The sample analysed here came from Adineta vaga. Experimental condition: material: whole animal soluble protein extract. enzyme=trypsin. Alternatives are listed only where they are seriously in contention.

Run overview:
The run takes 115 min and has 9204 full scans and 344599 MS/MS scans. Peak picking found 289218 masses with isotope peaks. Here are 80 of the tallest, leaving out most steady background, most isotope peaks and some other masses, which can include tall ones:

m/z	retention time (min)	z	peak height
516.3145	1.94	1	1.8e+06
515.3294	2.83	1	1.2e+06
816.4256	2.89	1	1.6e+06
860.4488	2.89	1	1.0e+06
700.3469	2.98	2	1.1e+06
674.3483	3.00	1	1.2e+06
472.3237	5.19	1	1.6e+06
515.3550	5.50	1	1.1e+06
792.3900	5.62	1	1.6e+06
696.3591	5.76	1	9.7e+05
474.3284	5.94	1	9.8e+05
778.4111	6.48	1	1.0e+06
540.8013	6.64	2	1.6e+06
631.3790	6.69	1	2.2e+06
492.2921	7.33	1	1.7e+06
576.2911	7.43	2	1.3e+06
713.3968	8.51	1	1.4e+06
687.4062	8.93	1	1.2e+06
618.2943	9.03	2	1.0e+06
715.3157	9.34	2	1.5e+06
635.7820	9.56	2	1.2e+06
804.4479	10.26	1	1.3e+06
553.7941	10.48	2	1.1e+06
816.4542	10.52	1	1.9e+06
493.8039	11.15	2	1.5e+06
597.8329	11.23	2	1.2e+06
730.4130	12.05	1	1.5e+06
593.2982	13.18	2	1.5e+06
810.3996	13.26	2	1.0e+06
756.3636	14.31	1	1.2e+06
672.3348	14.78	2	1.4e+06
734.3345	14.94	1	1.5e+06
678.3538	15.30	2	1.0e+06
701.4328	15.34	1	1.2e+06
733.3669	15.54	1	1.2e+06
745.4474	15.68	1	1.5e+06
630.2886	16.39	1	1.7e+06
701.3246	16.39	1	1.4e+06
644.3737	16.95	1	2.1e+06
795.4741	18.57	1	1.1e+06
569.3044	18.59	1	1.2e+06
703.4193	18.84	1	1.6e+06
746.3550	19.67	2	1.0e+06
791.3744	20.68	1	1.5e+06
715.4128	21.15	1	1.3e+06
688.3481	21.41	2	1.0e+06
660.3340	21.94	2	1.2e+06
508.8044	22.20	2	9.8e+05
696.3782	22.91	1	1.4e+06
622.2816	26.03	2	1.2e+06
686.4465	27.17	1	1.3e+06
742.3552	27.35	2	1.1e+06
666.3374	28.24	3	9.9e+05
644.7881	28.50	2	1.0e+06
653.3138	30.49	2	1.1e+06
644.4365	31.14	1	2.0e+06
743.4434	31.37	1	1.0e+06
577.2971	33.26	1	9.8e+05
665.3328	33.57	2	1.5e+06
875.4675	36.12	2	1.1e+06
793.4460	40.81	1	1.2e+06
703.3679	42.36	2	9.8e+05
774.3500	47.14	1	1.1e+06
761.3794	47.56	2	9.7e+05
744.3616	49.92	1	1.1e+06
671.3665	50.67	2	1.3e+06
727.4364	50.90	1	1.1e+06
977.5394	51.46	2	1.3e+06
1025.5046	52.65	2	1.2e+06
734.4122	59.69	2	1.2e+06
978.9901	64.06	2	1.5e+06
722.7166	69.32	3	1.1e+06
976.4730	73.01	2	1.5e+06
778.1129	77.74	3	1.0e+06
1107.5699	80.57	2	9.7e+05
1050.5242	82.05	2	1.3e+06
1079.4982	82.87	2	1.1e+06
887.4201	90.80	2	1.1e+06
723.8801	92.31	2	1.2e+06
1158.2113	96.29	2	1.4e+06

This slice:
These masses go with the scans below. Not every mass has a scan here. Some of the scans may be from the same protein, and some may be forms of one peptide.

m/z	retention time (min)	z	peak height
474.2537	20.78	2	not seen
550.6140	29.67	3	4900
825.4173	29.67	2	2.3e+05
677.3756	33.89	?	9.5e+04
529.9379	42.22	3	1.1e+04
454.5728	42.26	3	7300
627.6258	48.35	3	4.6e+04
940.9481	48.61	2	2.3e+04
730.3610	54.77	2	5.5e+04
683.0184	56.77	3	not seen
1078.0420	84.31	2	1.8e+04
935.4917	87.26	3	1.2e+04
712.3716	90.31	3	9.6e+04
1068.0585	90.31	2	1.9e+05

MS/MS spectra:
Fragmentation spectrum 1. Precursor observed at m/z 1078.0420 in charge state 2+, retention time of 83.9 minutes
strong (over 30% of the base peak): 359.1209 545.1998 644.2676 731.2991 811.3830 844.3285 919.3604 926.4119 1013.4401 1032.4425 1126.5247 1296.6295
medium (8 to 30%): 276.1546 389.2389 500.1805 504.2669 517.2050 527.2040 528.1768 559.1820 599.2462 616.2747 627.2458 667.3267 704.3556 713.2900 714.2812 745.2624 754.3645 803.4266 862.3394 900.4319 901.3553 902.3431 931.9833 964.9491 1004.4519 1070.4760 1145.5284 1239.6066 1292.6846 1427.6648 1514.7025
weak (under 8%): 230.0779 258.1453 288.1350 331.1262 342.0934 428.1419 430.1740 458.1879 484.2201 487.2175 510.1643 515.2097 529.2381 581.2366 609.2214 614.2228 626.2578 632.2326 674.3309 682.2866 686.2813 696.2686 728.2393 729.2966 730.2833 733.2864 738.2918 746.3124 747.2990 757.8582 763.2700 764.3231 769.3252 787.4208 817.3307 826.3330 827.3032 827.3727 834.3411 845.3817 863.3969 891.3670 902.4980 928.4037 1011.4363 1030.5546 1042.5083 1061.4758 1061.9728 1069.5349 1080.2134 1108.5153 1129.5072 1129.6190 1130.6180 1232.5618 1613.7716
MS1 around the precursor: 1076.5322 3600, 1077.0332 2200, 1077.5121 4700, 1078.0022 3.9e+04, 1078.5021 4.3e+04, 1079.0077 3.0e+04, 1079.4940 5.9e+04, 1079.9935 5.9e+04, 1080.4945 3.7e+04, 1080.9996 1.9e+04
Match: EYPSWTVYVQVVTNE[+14.0157]QAK - very weak
Peak annotations:
| m/z | ion |
|---|---|
| 704.3556 | y6 |
| 746.3124 | b6-H2O |
| 764.3231 | b6 |
| 803.4266 | y7 |
| 845.3817 | b7-H2O |
| 863.3969 | b7 |
| 902.4980 | y8 |
| 931.9833 | y16^2+ |
| 1030.5546 | y9 |
| 1069.5349 | parent-NH3^2+ |
| 1129.6190 | y10 |
| 1130.6180 | y10 isotope |
| 1292.6846 | y11 |

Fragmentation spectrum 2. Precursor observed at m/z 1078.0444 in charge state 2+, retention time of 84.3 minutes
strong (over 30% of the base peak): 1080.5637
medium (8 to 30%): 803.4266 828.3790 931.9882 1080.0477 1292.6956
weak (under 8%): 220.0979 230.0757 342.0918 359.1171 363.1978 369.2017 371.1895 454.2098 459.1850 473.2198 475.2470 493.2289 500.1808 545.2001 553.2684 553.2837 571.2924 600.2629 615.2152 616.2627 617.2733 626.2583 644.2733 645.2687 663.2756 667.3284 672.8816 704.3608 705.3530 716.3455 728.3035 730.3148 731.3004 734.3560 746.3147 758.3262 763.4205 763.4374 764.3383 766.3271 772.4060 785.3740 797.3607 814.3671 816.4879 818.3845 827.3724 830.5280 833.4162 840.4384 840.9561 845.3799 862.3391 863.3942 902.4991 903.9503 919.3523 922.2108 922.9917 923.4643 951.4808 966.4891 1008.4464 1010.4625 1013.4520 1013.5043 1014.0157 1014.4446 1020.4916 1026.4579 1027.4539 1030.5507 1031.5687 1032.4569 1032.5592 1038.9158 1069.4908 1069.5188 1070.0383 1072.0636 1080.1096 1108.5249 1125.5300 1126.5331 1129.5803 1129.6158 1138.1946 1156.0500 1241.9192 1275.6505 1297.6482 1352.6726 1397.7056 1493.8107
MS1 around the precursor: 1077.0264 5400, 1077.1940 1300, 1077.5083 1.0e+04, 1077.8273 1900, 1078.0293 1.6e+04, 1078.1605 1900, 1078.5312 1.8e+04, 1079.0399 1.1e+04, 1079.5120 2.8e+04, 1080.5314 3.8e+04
Match: EYPSWTVYVQVVTNE[+14.0157]QAK - moderate
Peak annotations:
| m/z | ion |
|---|---|
| 459.1850 | b4-H2O |
| 571.2924 | int. PSWTV |
| 645.2687 | b5-H2O |
| 663.2756 | b5 |
| 704.3608 | y6 |
| 734.3560 | int. PSWTVY |
| 746.3147 | b6-H2O |
| 764.3383 | b6 |
| 803.4266 | y7 |
| 845.3799 | b7-H2O |
| 863.3942 | b7 |
| 902.4991 | y8 |
| 922.9917 | y16-H2O^2+ |
| 923.4643 | y16-NH3^2+ |
| 931.9882 | y16^2+ |
| 1008.4464 | b8-H2O |
| 1013.5043 | y17^2+ |
| 1026.4579 | b8 |
| 1027.4539 | b8 isotope |
| 1030.5507 | y9 |
| 1069.5188 | parent-NH3^2+ |
| 1125.5300 | b9 |
| 1129.6158 | y10 |
| 1275.6505 | y11-NH3 |
| 1292.6956 | y11 |
| 1352.6726 | b11 |

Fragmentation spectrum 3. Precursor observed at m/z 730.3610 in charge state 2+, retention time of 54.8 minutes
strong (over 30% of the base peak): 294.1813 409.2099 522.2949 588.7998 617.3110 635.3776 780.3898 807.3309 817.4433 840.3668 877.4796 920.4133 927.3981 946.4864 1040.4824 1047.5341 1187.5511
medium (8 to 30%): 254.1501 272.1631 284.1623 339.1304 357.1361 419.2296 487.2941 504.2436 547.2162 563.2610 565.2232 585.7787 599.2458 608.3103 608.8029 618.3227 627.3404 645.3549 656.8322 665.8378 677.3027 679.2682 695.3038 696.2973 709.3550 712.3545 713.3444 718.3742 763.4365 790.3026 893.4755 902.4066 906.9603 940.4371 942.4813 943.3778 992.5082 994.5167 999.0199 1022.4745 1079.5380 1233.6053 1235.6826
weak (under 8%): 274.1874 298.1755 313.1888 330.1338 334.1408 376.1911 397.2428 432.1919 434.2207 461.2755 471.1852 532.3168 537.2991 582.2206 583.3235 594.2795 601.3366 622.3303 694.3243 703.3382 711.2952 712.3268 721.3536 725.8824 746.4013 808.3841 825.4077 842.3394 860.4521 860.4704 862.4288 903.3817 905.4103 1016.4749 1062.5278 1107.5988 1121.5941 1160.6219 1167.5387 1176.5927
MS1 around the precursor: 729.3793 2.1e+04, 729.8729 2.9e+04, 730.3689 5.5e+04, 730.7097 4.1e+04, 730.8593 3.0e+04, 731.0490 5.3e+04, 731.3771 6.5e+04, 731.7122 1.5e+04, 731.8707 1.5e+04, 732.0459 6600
Match: EPGPSDNQLIDFK - weak / EPGPSDNQILDFK - weak
Peak annotations for the first candidate:
| m/z | ion |
|---|---|
| 294.1813 | y2 |
| 409.2099 | y3 |
| 522.2949 | y4 |
| 565.2232 | b6-H2O |
| 588.7998 | y10^2+ |
| 608.3103 | y11-H2O^2+ |
| 608.8029 | y11-NH3^2+ |
| 617.3110 | y11^2+ |
| 635.3776 | y5 |
| 656.8322 | y12-H2O^2+ |
| 665.8378 | y12^2+ |
| 679.2682 | b7-H2O |
| 721.3536 | parent-H2O^2+ |
| 763.4365 | y6 |
| 807.3309 | b8-H2O |
| 860.4521 | y7-NH3 |
| 877.4796 | y7 |
| 920.4133 | b9-H2O |
| 992.5082 | y8 |
| 1079.5380 | y9 |
| 1176.5927 | y10 |
| 1233.6053 | y11 |
Further peaks fit a co-eluting peptide: ASIFLSYNEC[+57.0215]VR [z=2] - b3 272.1631, y2 274.1874, b4 419.2296, y3 434.2207, b5 532.3168, y4 563.2610, y5 677.3027, y6 840.3668, y7 927.3981, y8 1040.4824, y9 1187.5511

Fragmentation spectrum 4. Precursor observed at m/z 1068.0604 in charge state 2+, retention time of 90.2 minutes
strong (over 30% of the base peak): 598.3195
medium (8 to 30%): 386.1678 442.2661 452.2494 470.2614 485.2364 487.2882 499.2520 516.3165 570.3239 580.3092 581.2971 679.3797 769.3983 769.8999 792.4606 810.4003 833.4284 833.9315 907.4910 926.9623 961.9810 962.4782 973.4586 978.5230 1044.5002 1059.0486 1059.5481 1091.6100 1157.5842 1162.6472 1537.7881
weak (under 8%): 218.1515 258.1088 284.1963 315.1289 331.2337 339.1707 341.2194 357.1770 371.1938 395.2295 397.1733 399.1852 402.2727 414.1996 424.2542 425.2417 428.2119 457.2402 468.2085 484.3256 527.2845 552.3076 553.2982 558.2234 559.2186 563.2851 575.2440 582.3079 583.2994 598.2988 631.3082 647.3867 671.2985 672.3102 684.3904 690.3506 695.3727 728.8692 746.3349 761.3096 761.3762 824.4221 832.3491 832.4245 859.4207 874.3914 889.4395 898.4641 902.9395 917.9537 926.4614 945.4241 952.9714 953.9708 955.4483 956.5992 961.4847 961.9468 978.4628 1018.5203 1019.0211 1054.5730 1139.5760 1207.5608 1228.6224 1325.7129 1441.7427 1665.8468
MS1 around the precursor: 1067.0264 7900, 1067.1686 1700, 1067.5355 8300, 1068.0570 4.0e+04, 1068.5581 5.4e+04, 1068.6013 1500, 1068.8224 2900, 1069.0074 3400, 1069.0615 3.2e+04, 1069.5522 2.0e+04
Match: ILAGEQPDYALGDLYNAIAK - strong
Peak annotations:
| m/z | ion |
|---|---|
| 218.1515 | y2 |
| 331.2337 | y3 |
| 402.2727 | y4 |
| 516.3165 | y5 |
| 679.3797 | y6 |
| 792.4606 | y7 |
| 824.4221 | b8 |
| 907.4910 | y8 |
| 1059.0486 | parent-H2O^2+ |
| 1059.5481 | parent-NH3^2+ |
| 1228.6224 | b12 |

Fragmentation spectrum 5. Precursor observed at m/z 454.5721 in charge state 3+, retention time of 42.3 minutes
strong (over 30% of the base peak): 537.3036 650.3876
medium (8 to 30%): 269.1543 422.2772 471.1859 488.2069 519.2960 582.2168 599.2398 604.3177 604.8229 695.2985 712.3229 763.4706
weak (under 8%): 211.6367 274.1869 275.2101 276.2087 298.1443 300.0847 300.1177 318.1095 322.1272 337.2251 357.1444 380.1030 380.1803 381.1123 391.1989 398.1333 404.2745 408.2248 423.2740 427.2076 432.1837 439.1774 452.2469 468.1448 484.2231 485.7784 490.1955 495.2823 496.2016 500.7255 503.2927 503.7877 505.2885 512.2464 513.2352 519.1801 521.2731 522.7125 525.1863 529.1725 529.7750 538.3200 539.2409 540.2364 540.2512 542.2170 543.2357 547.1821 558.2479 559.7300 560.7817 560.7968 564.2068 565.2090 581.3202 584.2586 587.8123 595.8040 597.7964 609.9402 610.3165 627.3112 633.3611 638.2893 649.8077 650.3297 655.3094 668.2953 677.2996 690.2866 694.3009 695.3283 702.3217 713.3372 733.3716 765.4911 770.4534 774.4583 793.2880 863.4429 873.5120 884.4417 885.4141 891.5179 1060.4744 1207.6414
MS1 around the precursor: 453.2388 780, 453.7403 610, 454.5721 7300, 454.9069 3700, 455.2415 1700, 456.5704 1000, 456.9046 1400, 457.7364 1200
Match: GPSDNQLIDFKK - weak / GPSDNQILDFKK - weak
Peak annotations for the first candidate:
| m/z | ion |
|---|---|
| 269.1543 | y4^2+ |
| 275.2101 | y2 |
| 300.1177 | int. PSD |
| 357.1444 | b4 |
| 391.1989 | int. DFK |
| 422.2772 | y3 |
| 471.1859 | b5 |
| 503.2927 | y8^2+ |
| 519.2960 | y4-H2O |
| 537.3036 | y4 |
| 542.2170 | int. PSDNQ |
| 560.7968 | y9^2+ |
| 582.2168 | b6-NH3 |
| 595.8040 | y10-NH3^2+ |
| 599.2398 | b6 |
| 604.3177 | y10^2+ |
| 604.8229 | y10^2+ isotope |
| 633.3611 | y5-NH3 |
| 650.3876 | y5 |
| 655.3094 | int. PSDNQL |
| 695.2985 | b7-NH3 |
| 712.3229 | b7 |
| 763.4706 | y6 |
| 873.5120 | y7-H2O |
| 891.5179 | y7 |
| 1207.6414 | y10 |

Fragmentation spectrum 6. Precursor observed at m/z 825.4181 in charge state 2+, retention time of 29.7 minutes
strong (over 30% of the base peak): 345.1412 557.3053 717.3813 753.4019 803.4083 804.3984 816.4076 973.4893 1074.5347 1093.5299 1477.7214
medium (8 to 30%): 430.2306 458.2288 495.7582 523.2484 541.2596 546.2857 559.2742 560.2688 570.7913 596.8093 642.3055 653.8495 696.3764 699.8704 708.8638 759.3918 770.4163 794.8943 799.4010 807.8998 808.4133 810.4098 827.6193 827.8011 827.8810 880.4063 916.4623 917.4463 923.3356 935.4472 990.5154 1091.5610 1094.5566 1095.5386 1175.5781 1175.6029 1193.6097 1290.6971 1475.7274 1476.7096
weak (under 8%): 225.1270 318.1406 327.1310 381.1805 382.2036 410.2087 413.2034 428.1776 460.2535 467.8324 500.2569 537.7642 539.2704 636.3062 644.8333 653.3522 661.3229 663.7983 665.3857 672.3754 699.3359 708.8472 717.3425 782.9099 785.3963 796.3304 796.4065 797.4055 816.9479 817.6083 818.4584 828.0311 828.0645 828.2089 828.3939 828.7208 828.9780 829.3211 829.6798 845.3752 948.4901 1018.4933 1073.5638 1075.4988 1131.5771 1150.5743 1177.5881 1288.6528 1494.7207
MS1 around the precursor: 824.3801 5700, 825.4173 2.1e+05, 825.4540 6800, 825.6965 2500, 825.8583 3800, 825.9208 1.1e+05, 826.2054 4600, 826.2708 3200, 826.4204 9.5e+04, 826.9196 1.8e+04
Match: SEQLTTGYGRPLGDR - very strong
Peak annotations:
| m/z | ion |
|---|---|
| 327.1310 | b3-H2O |
| 345.1412 | b3 |
| 430.2306 | a4 |
| 458.2288 | b4 |
| 460.2535 | y4 |
| 495.7582 | y9^2+ |
| 541.2596 | b5-H2O |
| 546.2857 | y10^2+ |
| 557.3053 | y5 |
| 559.2742 | b5 |
| 596.8093 | y11^2+ |
| 642.3055 | b6-H2O |
| 644.8333 | y12-NH3^2+ |
| 653.3522 | y12^2+ |
| 696.3764 | y6-NH3 |
| 699.3359 | b7-H2O |
| 708.8638 | y13-NH3^2+ |
| 717.3425 | b7 |
| 717.3813 | y13^2+ |
| 753.4019 | y7-NH3 |
| 816.4076 | parent-H2O^2+ |
| 880.4063 | b8 |
| 916.4623 | y8-NH3 |
| 973.4893 | y9-NH3 |
| 990.5154 | y9 |
| 1074.5347 | y10-NH3 |
| 1091.5610 | y10 |
| 1093.5299 | b10 |
| 1175.5781 | y11-NH3 |
| 1475.7274 | b14 |

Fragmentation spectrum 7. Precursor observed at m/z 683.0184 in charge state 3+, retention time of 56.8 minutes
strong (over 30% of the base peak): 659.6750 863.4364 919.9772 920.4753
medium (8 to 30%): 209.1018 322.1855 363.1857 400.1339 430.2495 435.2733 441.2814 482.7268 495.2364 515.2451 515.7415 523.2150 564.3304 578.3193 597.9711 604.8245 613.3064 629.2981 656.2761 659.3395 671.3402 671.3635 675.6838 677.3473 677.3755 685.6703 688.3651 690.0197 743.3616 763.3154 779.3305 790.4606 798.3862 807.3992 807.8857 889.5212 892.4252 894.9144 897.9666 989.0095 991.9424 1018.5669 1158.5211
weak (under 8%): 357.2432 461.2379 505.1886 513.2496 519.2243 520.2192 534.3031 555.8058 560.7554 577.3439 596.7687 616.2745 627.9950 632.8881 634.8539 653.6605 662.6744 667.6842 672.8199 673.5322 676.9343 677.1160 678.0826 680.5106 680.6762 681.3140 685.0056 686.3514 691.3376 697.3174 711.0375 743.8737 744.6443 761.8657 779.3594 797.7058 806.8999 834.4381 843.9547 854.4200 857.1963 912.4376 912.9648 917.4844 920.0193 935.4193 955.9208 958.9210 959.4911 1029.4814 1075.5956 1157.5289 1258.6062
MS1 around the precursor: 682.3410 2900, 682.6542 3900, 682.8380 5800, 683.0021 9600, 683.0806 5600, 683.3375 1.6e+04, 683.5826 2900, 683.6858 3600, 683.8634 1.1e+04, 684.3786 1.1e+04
Match: AHLIQNIVEHLQQC[+57.0215]TDK - very strong
Peak annotations:
| m/z | ion |
|---|---|
| 209.1018 | b2 |
| 322.1855 | b3 |
| 363.1857 | y3 |
| 435.2733 | b4 |
| 515.2451 | y8^2+ |
| 523.2150 | y4 |
| 578.3193 | b10^2+ |
| 629.2981 | y10^2+ |
| 634.8539 | b11^2+ |
| 659.3395 | y16^3+ |
| 659.6750 | y16^3+ isotope |
| 677.3473 | parent-NH3^3+ |
| 677.3755 | b6 |
| 779.3305 | y6 |
| 790.4606 | b7 |
| 798.3862 | y13-NH3^2+ |
| 806.8999 | y13^2+ |
| 807.3992 | y13^2+ isotope |
| 854.4200 | y14-H2O^2+ |
| 863.4364 | y14^2+ |
| 889.5212 | b8 |
| 892.4252 | y7 |
| 919.9772 | y15^2+ |
| 920.4753 | y15^2+ isotope |
| 1018.5669 | b9 |
| 1029.4814 | y8 |
| 1158.5211 | y9 |

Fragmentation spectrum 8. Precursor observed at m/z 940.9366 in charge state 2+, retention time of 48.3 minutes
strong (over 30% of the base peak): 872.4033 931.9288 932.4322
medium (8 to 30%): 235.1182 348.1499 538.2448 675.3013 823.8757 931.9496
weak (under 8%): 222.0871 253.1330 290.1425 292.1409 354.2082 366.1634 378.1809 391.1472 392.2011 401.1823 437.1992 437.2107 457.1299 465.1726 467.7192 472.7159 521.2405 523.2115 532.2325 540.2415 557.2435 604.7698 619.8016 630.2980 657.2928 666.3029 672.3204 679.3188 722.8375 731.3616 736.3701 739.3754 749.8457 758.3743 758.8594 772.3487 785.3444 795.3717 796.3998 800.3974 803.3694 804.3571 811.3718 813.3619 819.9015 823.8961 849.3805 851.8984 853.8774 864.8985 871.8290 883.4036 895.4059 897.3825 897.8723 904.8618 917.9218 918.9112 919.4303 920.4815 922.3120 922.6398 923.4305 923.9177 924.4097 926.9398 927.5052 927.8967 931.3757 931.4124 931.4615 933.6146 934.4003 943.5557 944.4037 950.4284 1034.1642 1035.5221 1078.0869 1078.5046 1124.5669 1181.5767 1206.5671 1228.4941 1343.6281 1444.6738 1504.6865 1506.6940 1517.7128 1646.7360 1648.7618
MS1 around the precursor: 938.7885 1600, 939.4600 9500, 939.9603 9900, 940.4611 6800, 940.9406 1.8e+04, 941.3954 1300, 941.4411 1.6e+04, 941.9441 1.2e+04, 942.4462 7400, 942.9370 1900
Match: HPMATHQFMFLYSDR - very strong
Peak annotations:
| m/z | ion |
|---|---|
| 235.1182 | b2 |
| 290.1425 | y2 |
| 348.1499 | b3-H2O |
| 366.1634 | b3 |
| 392.2011 | int. MFL |
| 401.1823 | int. PMAT |
| 437.1992 | b4 |
| 523.2115 | y4-NH3 |
| 532.2325 | b9-H2O^2+ |
| 538.2448 | b5 |
| 540.2415 | y4 |
| 657.2928 | b6-H2O |
| 666.3029 | int. PMATHQ |
| 672.3204 | y10^2+ |
| 675.3013 | b6 |
| 722.8375 | y11^2+ |
| 749.8457 | y12-NH3^2+ |
| 785.3444 | b7-H2O |
| 800.3974 | y6 |
| 803.3694 | b7 |
| 823.8757 | y13^2+ |
| 853.8774 | b14^2+ |
| 872.4033 | y14^2+ |
| 931.9288 | parent-H2O^2+ |
| 932.4322 | parent-NH3^2+ |
| 950.4284 | b8 |
| 1078.5046 | y8 |
| 1206.5671 | y9 |
| 1343.6281 | y10 |
| 1444.6738 | y11 |
| 1504.6865 | b12 |
| 1646.7360 | y13 |

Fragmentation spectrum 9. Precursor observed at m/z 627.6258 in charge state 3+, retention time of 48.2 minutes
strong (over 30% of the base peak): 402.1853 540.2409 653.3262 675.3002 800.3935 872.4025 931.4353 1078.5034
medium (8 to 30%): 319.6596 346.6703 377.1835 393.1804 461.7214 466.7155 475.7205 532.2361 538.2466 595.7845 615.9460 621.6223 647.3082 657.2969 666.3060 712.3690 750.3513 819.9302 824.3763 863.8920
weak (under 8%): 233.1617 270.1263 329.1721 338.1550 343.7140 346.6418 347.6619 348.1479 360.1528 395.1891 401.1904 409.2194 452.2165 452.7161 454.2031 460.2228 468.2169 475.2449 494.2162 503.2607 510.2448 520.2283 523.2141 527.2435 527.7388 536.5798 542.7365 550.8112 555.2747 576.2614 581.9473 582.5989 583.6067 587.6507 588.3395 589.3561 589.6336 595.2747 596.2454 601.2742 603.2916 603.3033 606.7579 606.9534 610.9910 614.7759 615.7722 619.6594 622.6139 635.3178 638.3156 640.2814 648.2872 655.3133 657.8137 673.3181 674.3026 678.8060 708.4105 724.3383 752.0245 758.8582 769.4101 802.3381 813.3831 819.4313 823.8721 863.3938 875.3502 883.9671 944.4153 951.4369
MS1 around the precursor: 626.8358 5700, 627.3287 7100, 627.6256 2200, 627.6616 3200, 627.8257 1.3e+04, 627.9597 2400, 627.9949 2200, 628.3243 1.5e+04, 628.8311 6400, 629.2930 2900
Same neutral mass as scan 8, in a different charge state and at about the same time. Shared peaks include scan 8's b5, b6, y4, y6, y8, y13^2+ and y14^2+.
Match: HPMATHQFMFLYSDR - very strong
Peak annotations:
| m/z | ion |
|---|---|
| 338.1550 | b6^2+ |
| 348.1479 | b3-H2O |
| 360.1528 | y3-NH3 |
| 393.1804 | b7-H2O^2+ |
| 402.1853 | b7^2+ |
| 466.7155 | b8-H2O^2+ |
| 475.7205 | b8^2+ |
| 520.2283 | b5-H2O |
| 523.2141 | y4-NH3 |
| 532.2361 | b9-H2O^2+ |
| 538.2466 | b5 |
| 540.2409 | y4 |
| 595.2747 | y9-NH3^2+ |
| 614.7759 | b10^2+ |
| 621.6223 | parent-H2O^3+ |
| 635.3178 | y5-H2O |
| 647.3082 | a6 |
| 653.3262 | y5 |
| 657.2969 | b6-H2O |
| 666.3060 | int. PMATHQ |
| 675.3002 | b6 |
| 800.3935 | y6 |
| 823.8721 | y13^2+ |
| 863.3938 | y14-H2O^2+ |
| 863.8920 | y14-NH3^2+ |
| 872.4025 | y14^2+ |
| 931.4353 | y7 |
| 1078.5034 | y8 |

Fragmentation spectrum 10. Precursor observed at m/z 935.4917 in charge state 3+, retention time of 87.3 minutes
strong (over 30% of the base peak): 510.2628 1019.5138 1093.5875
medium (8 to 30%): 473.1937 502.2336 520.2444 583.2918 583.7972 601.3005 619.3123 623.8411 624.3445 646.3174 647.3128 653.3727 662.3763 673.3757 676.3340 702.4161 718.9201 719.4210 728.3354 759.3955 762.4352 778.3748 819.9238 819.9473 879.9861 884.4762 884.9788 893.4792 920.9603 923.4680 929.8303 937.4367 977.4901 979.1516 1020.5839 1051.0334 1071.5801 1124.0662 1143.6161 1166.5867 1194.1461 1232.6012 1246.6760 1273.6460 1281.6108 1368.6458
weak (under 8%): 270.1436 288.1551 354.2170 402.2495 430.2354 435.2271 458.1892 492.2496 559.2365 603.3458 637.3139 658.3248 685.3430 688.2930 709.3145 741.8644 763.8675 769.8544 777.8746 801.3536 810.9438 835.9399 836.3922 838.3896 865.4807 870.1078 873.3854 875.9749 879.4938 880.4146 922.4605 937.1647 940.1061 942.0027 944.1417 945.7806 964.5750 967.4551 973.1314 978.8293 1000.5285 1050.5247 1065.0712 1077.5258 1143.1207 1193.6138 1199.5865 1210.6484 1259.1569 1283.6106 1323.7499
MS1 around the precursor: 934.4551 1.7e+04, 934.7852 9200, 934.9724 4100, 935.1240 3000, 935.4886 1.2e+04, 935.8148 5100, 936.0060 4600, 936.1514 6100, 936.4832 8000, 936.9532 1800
Match: STVMTVGPR[+14.0157]GPILLSDFPYIEDVQR - strong
Peak annotations:
| m/z | ion |
|---|---|
| 270.1436 | b3-H2O |
| 288.1551 | b3 |
| 402.2495 | y3 |
| 492.2496 | b10-NH3^2+ |
| 502.2336 | b5-H2O |
| 510.2628 | y8^2+ |
| 520.2444 | b5 |
| 583.7972 | y9^2+ |
| 601.3005 | b6-H2O |
| 619.3123 | b6 |
| 646.3174 | y5 |
| 653.3727 | b13-H2O^2+ |
| 658.3248 | b7-H2O |
| 662.3763 | b13^2+ |
| 676.3340 | b7 |
| 718.9201 | b14^2+ |
| 759.3955 | y6 |
| 762.4352 | b15^2+ |
| 810.9438 | b16-H2O^2+ |
| 819.9473 | b16^2+ |
| 884.4762 | b17-H2O^2+ |
| 884.9788 | b17-NH3^2+ |
| 893.4792 | b17^2+ |
| 922.4605 | y7 |
| 929.8303 | parent-NH3^3+ |
| 942.0027 | b18^2+ |
| 1000.5285 | b10 |
| 1019.5138 | y8 |
| 1065.0712 | y18^2+ |
| 1071.5801 | b20-NH3^2+ |
| 1093.5875 | y19^2+ |
| 1143.1207 | y20^2+ |
| 1143.6161 | y20^2+ isotope |
| 1166.5867 | y9 |
| 1210.6484 | b12 |
| 1259.1569 | y22^2+ |
| 1281.6108 | y10 |
| 1323.7499 | b13 |
| 1368.6458 | y11 |

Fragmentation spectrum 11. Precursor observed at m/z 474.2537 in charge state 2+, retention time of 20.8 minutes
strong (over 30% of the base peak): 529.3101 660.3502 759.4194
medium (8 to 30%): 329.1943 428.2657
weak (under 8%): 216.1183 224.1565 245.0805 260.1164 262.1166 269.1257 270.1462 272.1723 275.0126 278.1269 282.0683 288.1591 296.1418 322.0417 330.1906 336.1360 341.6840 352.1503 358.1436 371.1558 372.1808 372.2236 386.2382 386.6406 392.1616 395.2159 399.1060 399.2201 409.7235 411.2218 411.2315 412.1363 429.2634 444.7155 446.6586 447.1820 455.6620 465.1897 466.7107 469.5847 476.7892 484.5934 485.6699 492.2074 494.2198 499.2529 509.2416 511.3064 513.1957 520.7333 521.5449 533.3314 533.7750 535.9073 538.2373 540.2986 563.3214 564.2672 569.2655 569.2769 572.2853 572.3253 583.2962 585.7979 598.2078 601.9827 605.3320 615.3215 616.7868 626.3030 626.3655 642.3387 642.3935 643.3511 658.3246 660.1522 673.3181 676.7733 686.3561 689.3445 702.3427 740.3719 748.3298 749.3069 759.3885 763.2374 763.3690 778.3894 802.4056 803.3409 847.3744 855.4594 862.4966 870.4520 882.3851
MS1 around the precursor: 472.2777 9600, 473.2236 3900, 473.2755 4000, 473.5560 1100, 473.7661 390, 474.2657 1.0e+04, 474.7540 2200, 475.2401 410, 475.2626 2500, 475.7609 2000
Match: STVMTVGPR - very strong
Peak annotations:
| m/z | ion |
|---|---|
| 270.1462 | b3-H2O |
| 272.1723 | y2 |
| 288.1591 | b3 |
| 329.1943 | y3 |
| 411.2315 | y4-NH3 |
| 428.2657 | y4 |
| 529.3101 | y5 |
| 642.3387 | y6-H2O |
| 658.3246 | b7-H2O |
| 660.3502 | y6 |
| 759.4194 | y7 |

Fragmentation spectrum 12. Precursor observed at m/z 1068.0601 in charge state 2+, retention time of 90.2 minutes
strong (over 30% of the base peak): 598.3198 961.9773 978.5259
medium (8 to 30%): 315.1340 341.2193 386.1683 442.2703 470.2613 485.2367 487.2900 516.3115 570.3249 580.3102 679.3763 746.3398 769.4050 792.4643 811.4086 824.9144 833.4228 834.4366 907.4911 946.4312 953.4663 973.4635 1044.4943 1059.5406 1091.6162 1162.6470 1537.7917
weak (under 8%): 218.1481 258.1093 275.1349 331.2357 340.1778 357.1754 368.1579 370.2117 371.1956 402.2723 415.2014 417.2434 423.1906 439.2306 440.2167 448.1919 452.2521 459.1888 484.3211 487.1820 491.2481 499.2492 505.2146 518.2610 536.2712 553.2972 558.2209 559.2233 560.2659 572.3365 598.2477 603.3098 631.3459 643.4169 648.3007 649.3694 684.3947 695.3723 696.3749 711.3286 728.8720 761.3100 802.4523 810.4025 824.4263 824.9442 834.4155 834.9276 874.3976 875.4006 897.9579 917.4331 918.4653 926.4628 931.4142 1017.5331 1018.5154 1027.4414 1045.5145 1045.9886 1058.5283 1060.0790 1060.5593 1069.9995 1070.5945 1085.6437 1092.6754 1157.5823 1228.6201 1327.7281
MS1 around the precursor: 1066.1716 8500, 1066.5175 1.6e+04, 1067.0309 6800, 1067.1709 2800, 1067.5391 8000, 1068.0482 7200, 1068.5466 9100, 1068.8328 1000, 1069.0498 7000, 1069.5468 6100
The same precursor as scan 4 and at about the same time. The peaks in common include that scan's b12, y2, y3, y4, y5, y6, y7 and y8.
Match: ILAGEQPDYALGDLYNAIAK - strong
Peak annotations:
| m/z | ion |
|---|---|
| 218.1481 | y2 |
| 331.2357 | y3 |
| 402.2723 | y4 |
| 516.3115 | y5 |
| 679.3763 | y6 |
| 792.4643 | y7 |
| 824.4263 | b8 |
| 907.4911 | y8 |
| 1058.5283 | b10 |
| 1059.5406 | parent-NH3^2+ |
| 1060.5593 | y10-NH3 |
| 1228.6201 | b12 |

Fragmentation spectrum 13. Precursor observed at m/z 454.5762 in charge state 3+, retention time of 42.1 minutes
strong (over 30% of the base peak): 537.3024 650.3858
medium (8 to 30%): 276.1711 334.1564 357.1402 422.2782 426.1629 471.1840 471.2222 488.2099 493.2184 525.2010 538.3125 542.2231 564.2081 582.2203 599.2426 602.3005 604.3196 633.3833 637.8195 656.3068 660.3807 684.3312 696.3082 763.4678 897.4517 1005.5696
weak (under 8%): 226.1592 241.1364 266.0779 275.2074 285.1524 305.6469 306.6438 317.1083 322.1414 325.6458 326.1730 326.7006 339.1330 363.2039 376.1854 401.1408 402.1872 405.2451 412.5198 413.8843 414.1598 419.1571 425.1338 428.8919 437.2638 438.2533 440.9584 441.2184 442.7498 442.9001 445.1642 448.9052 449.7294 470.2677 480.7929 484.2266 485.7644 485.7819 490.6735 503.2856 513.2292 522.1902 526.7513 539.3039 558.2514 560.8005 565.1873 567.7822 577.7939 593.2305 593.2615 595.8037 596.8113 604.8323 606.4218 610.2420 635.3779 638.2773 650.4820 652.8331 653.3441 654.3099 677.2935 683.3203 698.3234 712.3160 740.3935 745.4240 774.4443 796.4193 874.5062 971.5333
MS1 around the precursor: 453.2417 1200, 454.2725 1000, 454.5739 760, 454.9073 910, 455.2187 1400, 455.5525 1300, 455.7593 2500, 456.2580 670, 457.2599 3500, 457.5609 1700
Match: GPSDNQLIDFKK - weak / GPSDNQILDFKK - weak
Peak annotations for the first candidate:
| m/z | ion |
|---|---|
| 275.2074 | y2 |
| 276.1711 | int. FK |
| 317.1083 | int. SDN |
| 339.1330 | b4-H2O |
| 357.1402 | b4 |
| 376.1854 | int. IDF |
| 405.2451 | y3-NH3 |
| 414.1598 | int. PSDN |
| 422.2782 | y3 |
| 437.2638 | y7-H2O^2+ |
| 445.1642 | int. SDNQ |
| 448.9052 | parent-NH3^3+ |
| 471.1840 | b5 |
| 471.2222 | int. DNQL |
| 503.2856 | y8^2+ |
| 537.3024 | y4 |
| 542.2231 | int. PSDNQ |
| 560.8005 | y9^2+ |
| 582.2203 | b6-NH3 |
| 595.8037 | y10-NH3^2+ |
| 599.2426 | b6 |
| 604.3196 | y10^2+ |
| 650.3858 | y5 |
| 652.8331 | y11^2+ |
| 684.3312 | a7 |
| 712.3160 | b7 |
| 763.4678 | y6 |
| 874.5062 | y7-NH3 |
| 1005.5696 | y8 |

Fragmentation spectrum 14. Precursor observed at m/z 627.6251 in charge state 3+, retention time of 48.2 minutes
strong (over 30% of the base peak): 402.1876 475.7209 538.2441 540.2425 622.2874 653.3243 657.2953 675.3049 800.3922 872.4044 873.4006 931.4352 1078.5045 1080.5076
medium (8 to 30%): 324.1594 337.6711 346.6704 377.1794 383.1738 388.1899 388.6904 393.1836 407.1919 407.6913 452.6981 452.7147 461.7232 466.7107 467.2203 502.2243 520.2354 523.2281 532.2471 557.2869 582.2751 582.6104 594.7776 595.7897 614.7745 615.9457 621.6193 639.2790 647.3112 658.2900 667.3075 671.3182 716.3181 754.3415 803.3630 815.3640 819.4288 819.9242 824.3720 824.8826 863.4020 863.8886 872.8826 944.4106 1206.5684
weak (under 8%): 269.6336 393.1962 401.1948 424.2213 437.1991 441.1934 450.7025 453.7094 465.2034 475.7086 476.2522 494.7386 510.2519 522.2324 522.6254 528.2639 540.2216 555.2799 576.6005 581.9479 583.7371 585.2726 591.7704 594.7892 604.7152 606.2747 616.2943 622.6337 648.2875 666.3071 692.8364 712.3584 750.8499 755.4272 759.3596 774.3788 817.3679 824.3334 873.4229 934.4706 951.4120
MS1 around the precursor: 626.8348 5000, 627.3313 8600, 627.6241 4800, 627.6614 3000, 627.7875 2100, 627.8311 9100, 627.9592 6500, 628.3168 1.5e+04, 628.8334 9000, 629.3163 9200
The same precursor as scan 9 and at about the same time. Recurring here: that scan's b8^2+, b10^2+, y4, y5, y6, y7, y8 and y14^2+.
Match: HPMATHQFMFLYSDR - very strong
Peak annotations:
| m/z | ion |
|---|---|
| 377.1794 | y3 |
| 393.1836 | b7-H2O^2+ |
| 402.1876 | b7^2+ |
| 424.2213 | int. FLY |
| 437.1991 | b4 |
| 441.1934 | int. MATH |
| 466.7107 | b8-H2O^2+ |
| 475.7209 | b8^2+ |
| 510.2519 | a5 |
| 520.2354 | b5-H2O |
| 522.2324 | y4-H2O |
| 538.2441 | b5 |
| 540.2425 | y4 |
| 594.7776 | y9-H2O^2+ |
| 614.7745 | b10^2+ |
| 621.6193 | parent-H2O^3+ |
| 647.3112 | a6 |
| 653.3243 | y5 |
| 657.2953 | b6-H2O |
| 666.3071 | int. PMATHQ |
| 671.3182 | b11^2+ |
| 675.3049 | b6 |
| 800.3922 | y6 |
| 803.3630 | b7 |
| 815.3640 | y13-NH3^2+ |
| 863.4020 | y14-H2O^2+ |
| 863.8886 | y14-NH3^2+ |
| 872.4044 | y14^2+ |
| 931.4352 | y7 |
| 1078.5045 | y8 |
| 1206.5684 | y9 |

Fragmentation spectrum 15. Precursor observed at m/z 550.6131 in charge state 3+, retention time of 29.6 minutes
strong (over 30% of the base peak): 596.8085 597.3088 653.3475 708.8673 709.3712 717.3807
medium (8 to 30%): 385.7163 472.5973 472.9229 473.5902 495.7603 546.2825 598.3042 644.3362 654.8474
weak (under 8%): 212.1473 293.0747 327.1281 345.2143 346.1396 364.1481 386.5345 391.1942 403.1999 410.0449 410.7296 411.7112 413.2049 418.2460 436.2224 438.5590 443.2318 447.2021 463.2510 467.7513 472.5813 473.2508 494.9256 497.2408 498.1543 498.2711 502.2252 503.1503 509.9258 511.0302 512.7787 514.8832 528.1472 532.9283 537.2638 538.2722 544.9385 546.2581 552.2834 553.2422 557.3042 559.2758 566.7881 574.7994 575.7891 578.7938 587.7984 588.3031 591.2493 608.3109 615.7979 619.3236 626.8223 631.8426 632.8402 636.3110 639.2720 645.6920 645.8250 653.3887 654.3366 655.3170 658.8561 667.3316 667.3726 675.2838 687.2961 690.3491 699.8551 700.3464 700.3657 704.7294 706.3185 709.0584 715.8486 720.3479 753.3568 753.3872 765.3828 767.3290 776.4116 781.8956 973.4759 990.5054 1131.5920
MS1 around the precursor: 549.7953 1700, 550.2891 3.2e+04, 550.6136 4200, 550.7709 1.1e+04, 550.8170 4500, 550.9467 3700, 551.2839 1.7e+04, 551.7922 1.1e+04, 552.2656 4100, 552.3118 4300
Same neutral mass as scan 6, at another charge and at about the same time. Shared peaks include that scan's b5, y5, y9, y9^2+, y10^2+, y11^2+, y12^2+ and y13^2+.
Match: SEQLTTGYGRPLGDR - very strong
Peak annotations:
| m/z | ion |
|---|---|
| 327.1281 | b3-H2O |
| 385.7163 | y7^2+ |
| 443.2318 | y4-NH3 |
| 495.7603 | y9^2+ |
| 544.9385 | parent-NH3^3+ |
| 546.2825 | y10^2+ |
| 557.3042 | y5 |
| 559.2758 | b5 |
| 587.7984 | y11-H2O^2+ |
| 588.3031 | y11-NH3^2+ |
| 596.8085 | y11^2+ |
| 597.3088 | y11^2+ isotope |
| 644.3362 | y12-H2O^2+ |
| 653.3475 | y12^2+ |
| 708.8673 | y13-NH3^2+ |
| 709.3712 | y13-NH3^2+ isotope |
| 717.3807 | y13^2+ |
| 753.3872 | y7-NH3 |
| 781.8956 | y14^2+ |
| 973.4759 | y9-NH3 |
| 990.5054 | y9 |

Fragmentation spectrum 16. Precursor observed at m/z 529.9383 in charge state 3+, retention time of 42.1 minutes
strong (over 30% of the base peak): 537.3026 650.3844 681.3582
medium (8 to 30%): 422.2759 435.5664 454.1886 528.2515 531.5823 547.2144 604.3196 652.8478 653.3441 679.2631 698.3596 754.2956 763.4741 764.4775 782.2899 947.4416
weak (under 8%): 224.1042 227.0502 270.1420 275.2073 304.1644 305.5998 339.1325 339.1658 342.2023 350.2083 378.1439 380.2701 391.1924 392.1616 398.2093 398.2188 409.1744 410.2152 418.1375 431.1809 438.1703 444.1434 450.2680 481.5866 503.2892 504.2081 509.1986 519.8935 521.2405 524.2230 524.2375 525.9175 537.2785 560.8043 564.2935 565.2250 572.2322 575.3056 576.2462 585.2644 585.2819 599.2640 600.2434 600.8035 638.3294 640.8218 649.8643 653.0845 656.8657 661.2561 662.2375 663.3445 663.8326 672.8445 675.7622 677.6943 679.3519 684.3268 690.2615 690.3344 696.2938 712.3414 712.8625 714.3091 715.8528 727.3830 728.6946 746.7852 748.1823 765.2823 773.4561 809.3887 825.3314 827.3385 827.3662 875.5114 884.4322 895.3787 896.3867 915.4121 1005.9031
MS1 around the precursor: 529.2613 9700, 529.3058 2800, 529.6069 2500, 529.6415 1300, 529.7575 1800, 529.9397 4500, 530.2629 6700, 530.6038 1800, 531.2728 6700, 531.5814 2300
Match: EPGPSDNQLIDFKK - weak / EPGPSDNQILDFKK - weak
Peak annotations for the first candidate:
| m/z | ion |
|---|---|
| 275.2073 | y2 |
| 339.1658 | int. PGPS |
| 342.2023 | int. LID |
| 422.2759 | y3 |
| 435.5664 | y11^3+ |
| 503.2892 | y8^2+ |
| 537.3026 | y4 |
| 560.8043 | y9^2+ |
| 565.2250 | b6-H2O |
| 604.3196 | y10^2+ |
| 650.3844 | y5 |
| 652.8478 | y11^2+ |
| 653.3441 | y11^2+ isotope |
| 672.8445 | y12-NH3^2+ |
| 679.2631 | b7-H2O |
| 681.3582 | y12^2+ |
| 712.3414 | b13-H2O^2+ |
| 763.4741 | y6 |
| 825.3314 | b8 |

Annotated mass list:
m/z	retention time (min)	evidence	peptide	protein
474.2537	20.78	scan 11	STVMTVGPR	Catalase (A0A814GUE2)
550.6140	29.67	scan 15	SEQLTTGYGRPLGDR	a variant or close relative of Catalase (A0A814GUE2)
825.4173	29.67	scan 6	SEQLTTGYGRPLGDR	a variant or close relative of Catalase (A0A814GUE2)
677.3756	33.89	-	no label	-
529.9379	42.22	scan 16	EPGPSDNQLIDFKK (I or L uncertain)	a variant or close relative of Catalase (A0A814GUE2)
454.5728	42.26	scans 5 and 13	GPSDNQLIDFKK (I or L uncertain)	a variant or close relative of Catalase (A0A814GUE2)
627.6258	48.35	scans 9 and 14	HPMATHQFMFLYSDR	a variant or close relative of Catalase (A0A814GUE2)
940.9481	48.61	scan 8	HPMATHQFMFLYSDR	a variant or close relative of Catalase (A0A814GUE2)
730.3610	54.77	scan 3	EPGPSDNQLIDFK (I or L uncertain)	a variant or close relative of Catalase (A0A814GUE2)
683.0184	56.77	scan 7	AHLIQNIVEHLQQC[+57.0215]TDK	a variant or close relative of Catalase (A0A814GUE2)
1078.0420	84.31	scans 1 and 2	EYPSWTVYVQVVTNE[+14.0157]QAK (uncertain)	a variant or close relative of Catalase (A0A814GUE2), if the peptide is right
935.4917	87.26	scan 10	STVMTVGPR[+14.0157]GPILLSDFPYIEDVQR	Catalase (A0A814GUE2)
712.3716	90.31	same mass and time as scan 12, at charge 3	ILAGEQPDYALGDLYNAIAK	a variant or close relative of Catalase (A0A814GUE2)
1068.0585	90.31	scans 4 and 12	ILAGEQPDYALGDLYNAIAK	a variant or close relative of Catalase (A0A814GUE2)

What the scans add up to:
- Scans 3, 4, 5, 6, 7, 8, 9, 10, 11, 12, 13, 14, 15 and 16: 9 peptides of Catalase (EDS130_LOCUS14906, A0A814GUE2, Adineta ricciae) or of its close relatives. Scans 1 and 2 may belong here too.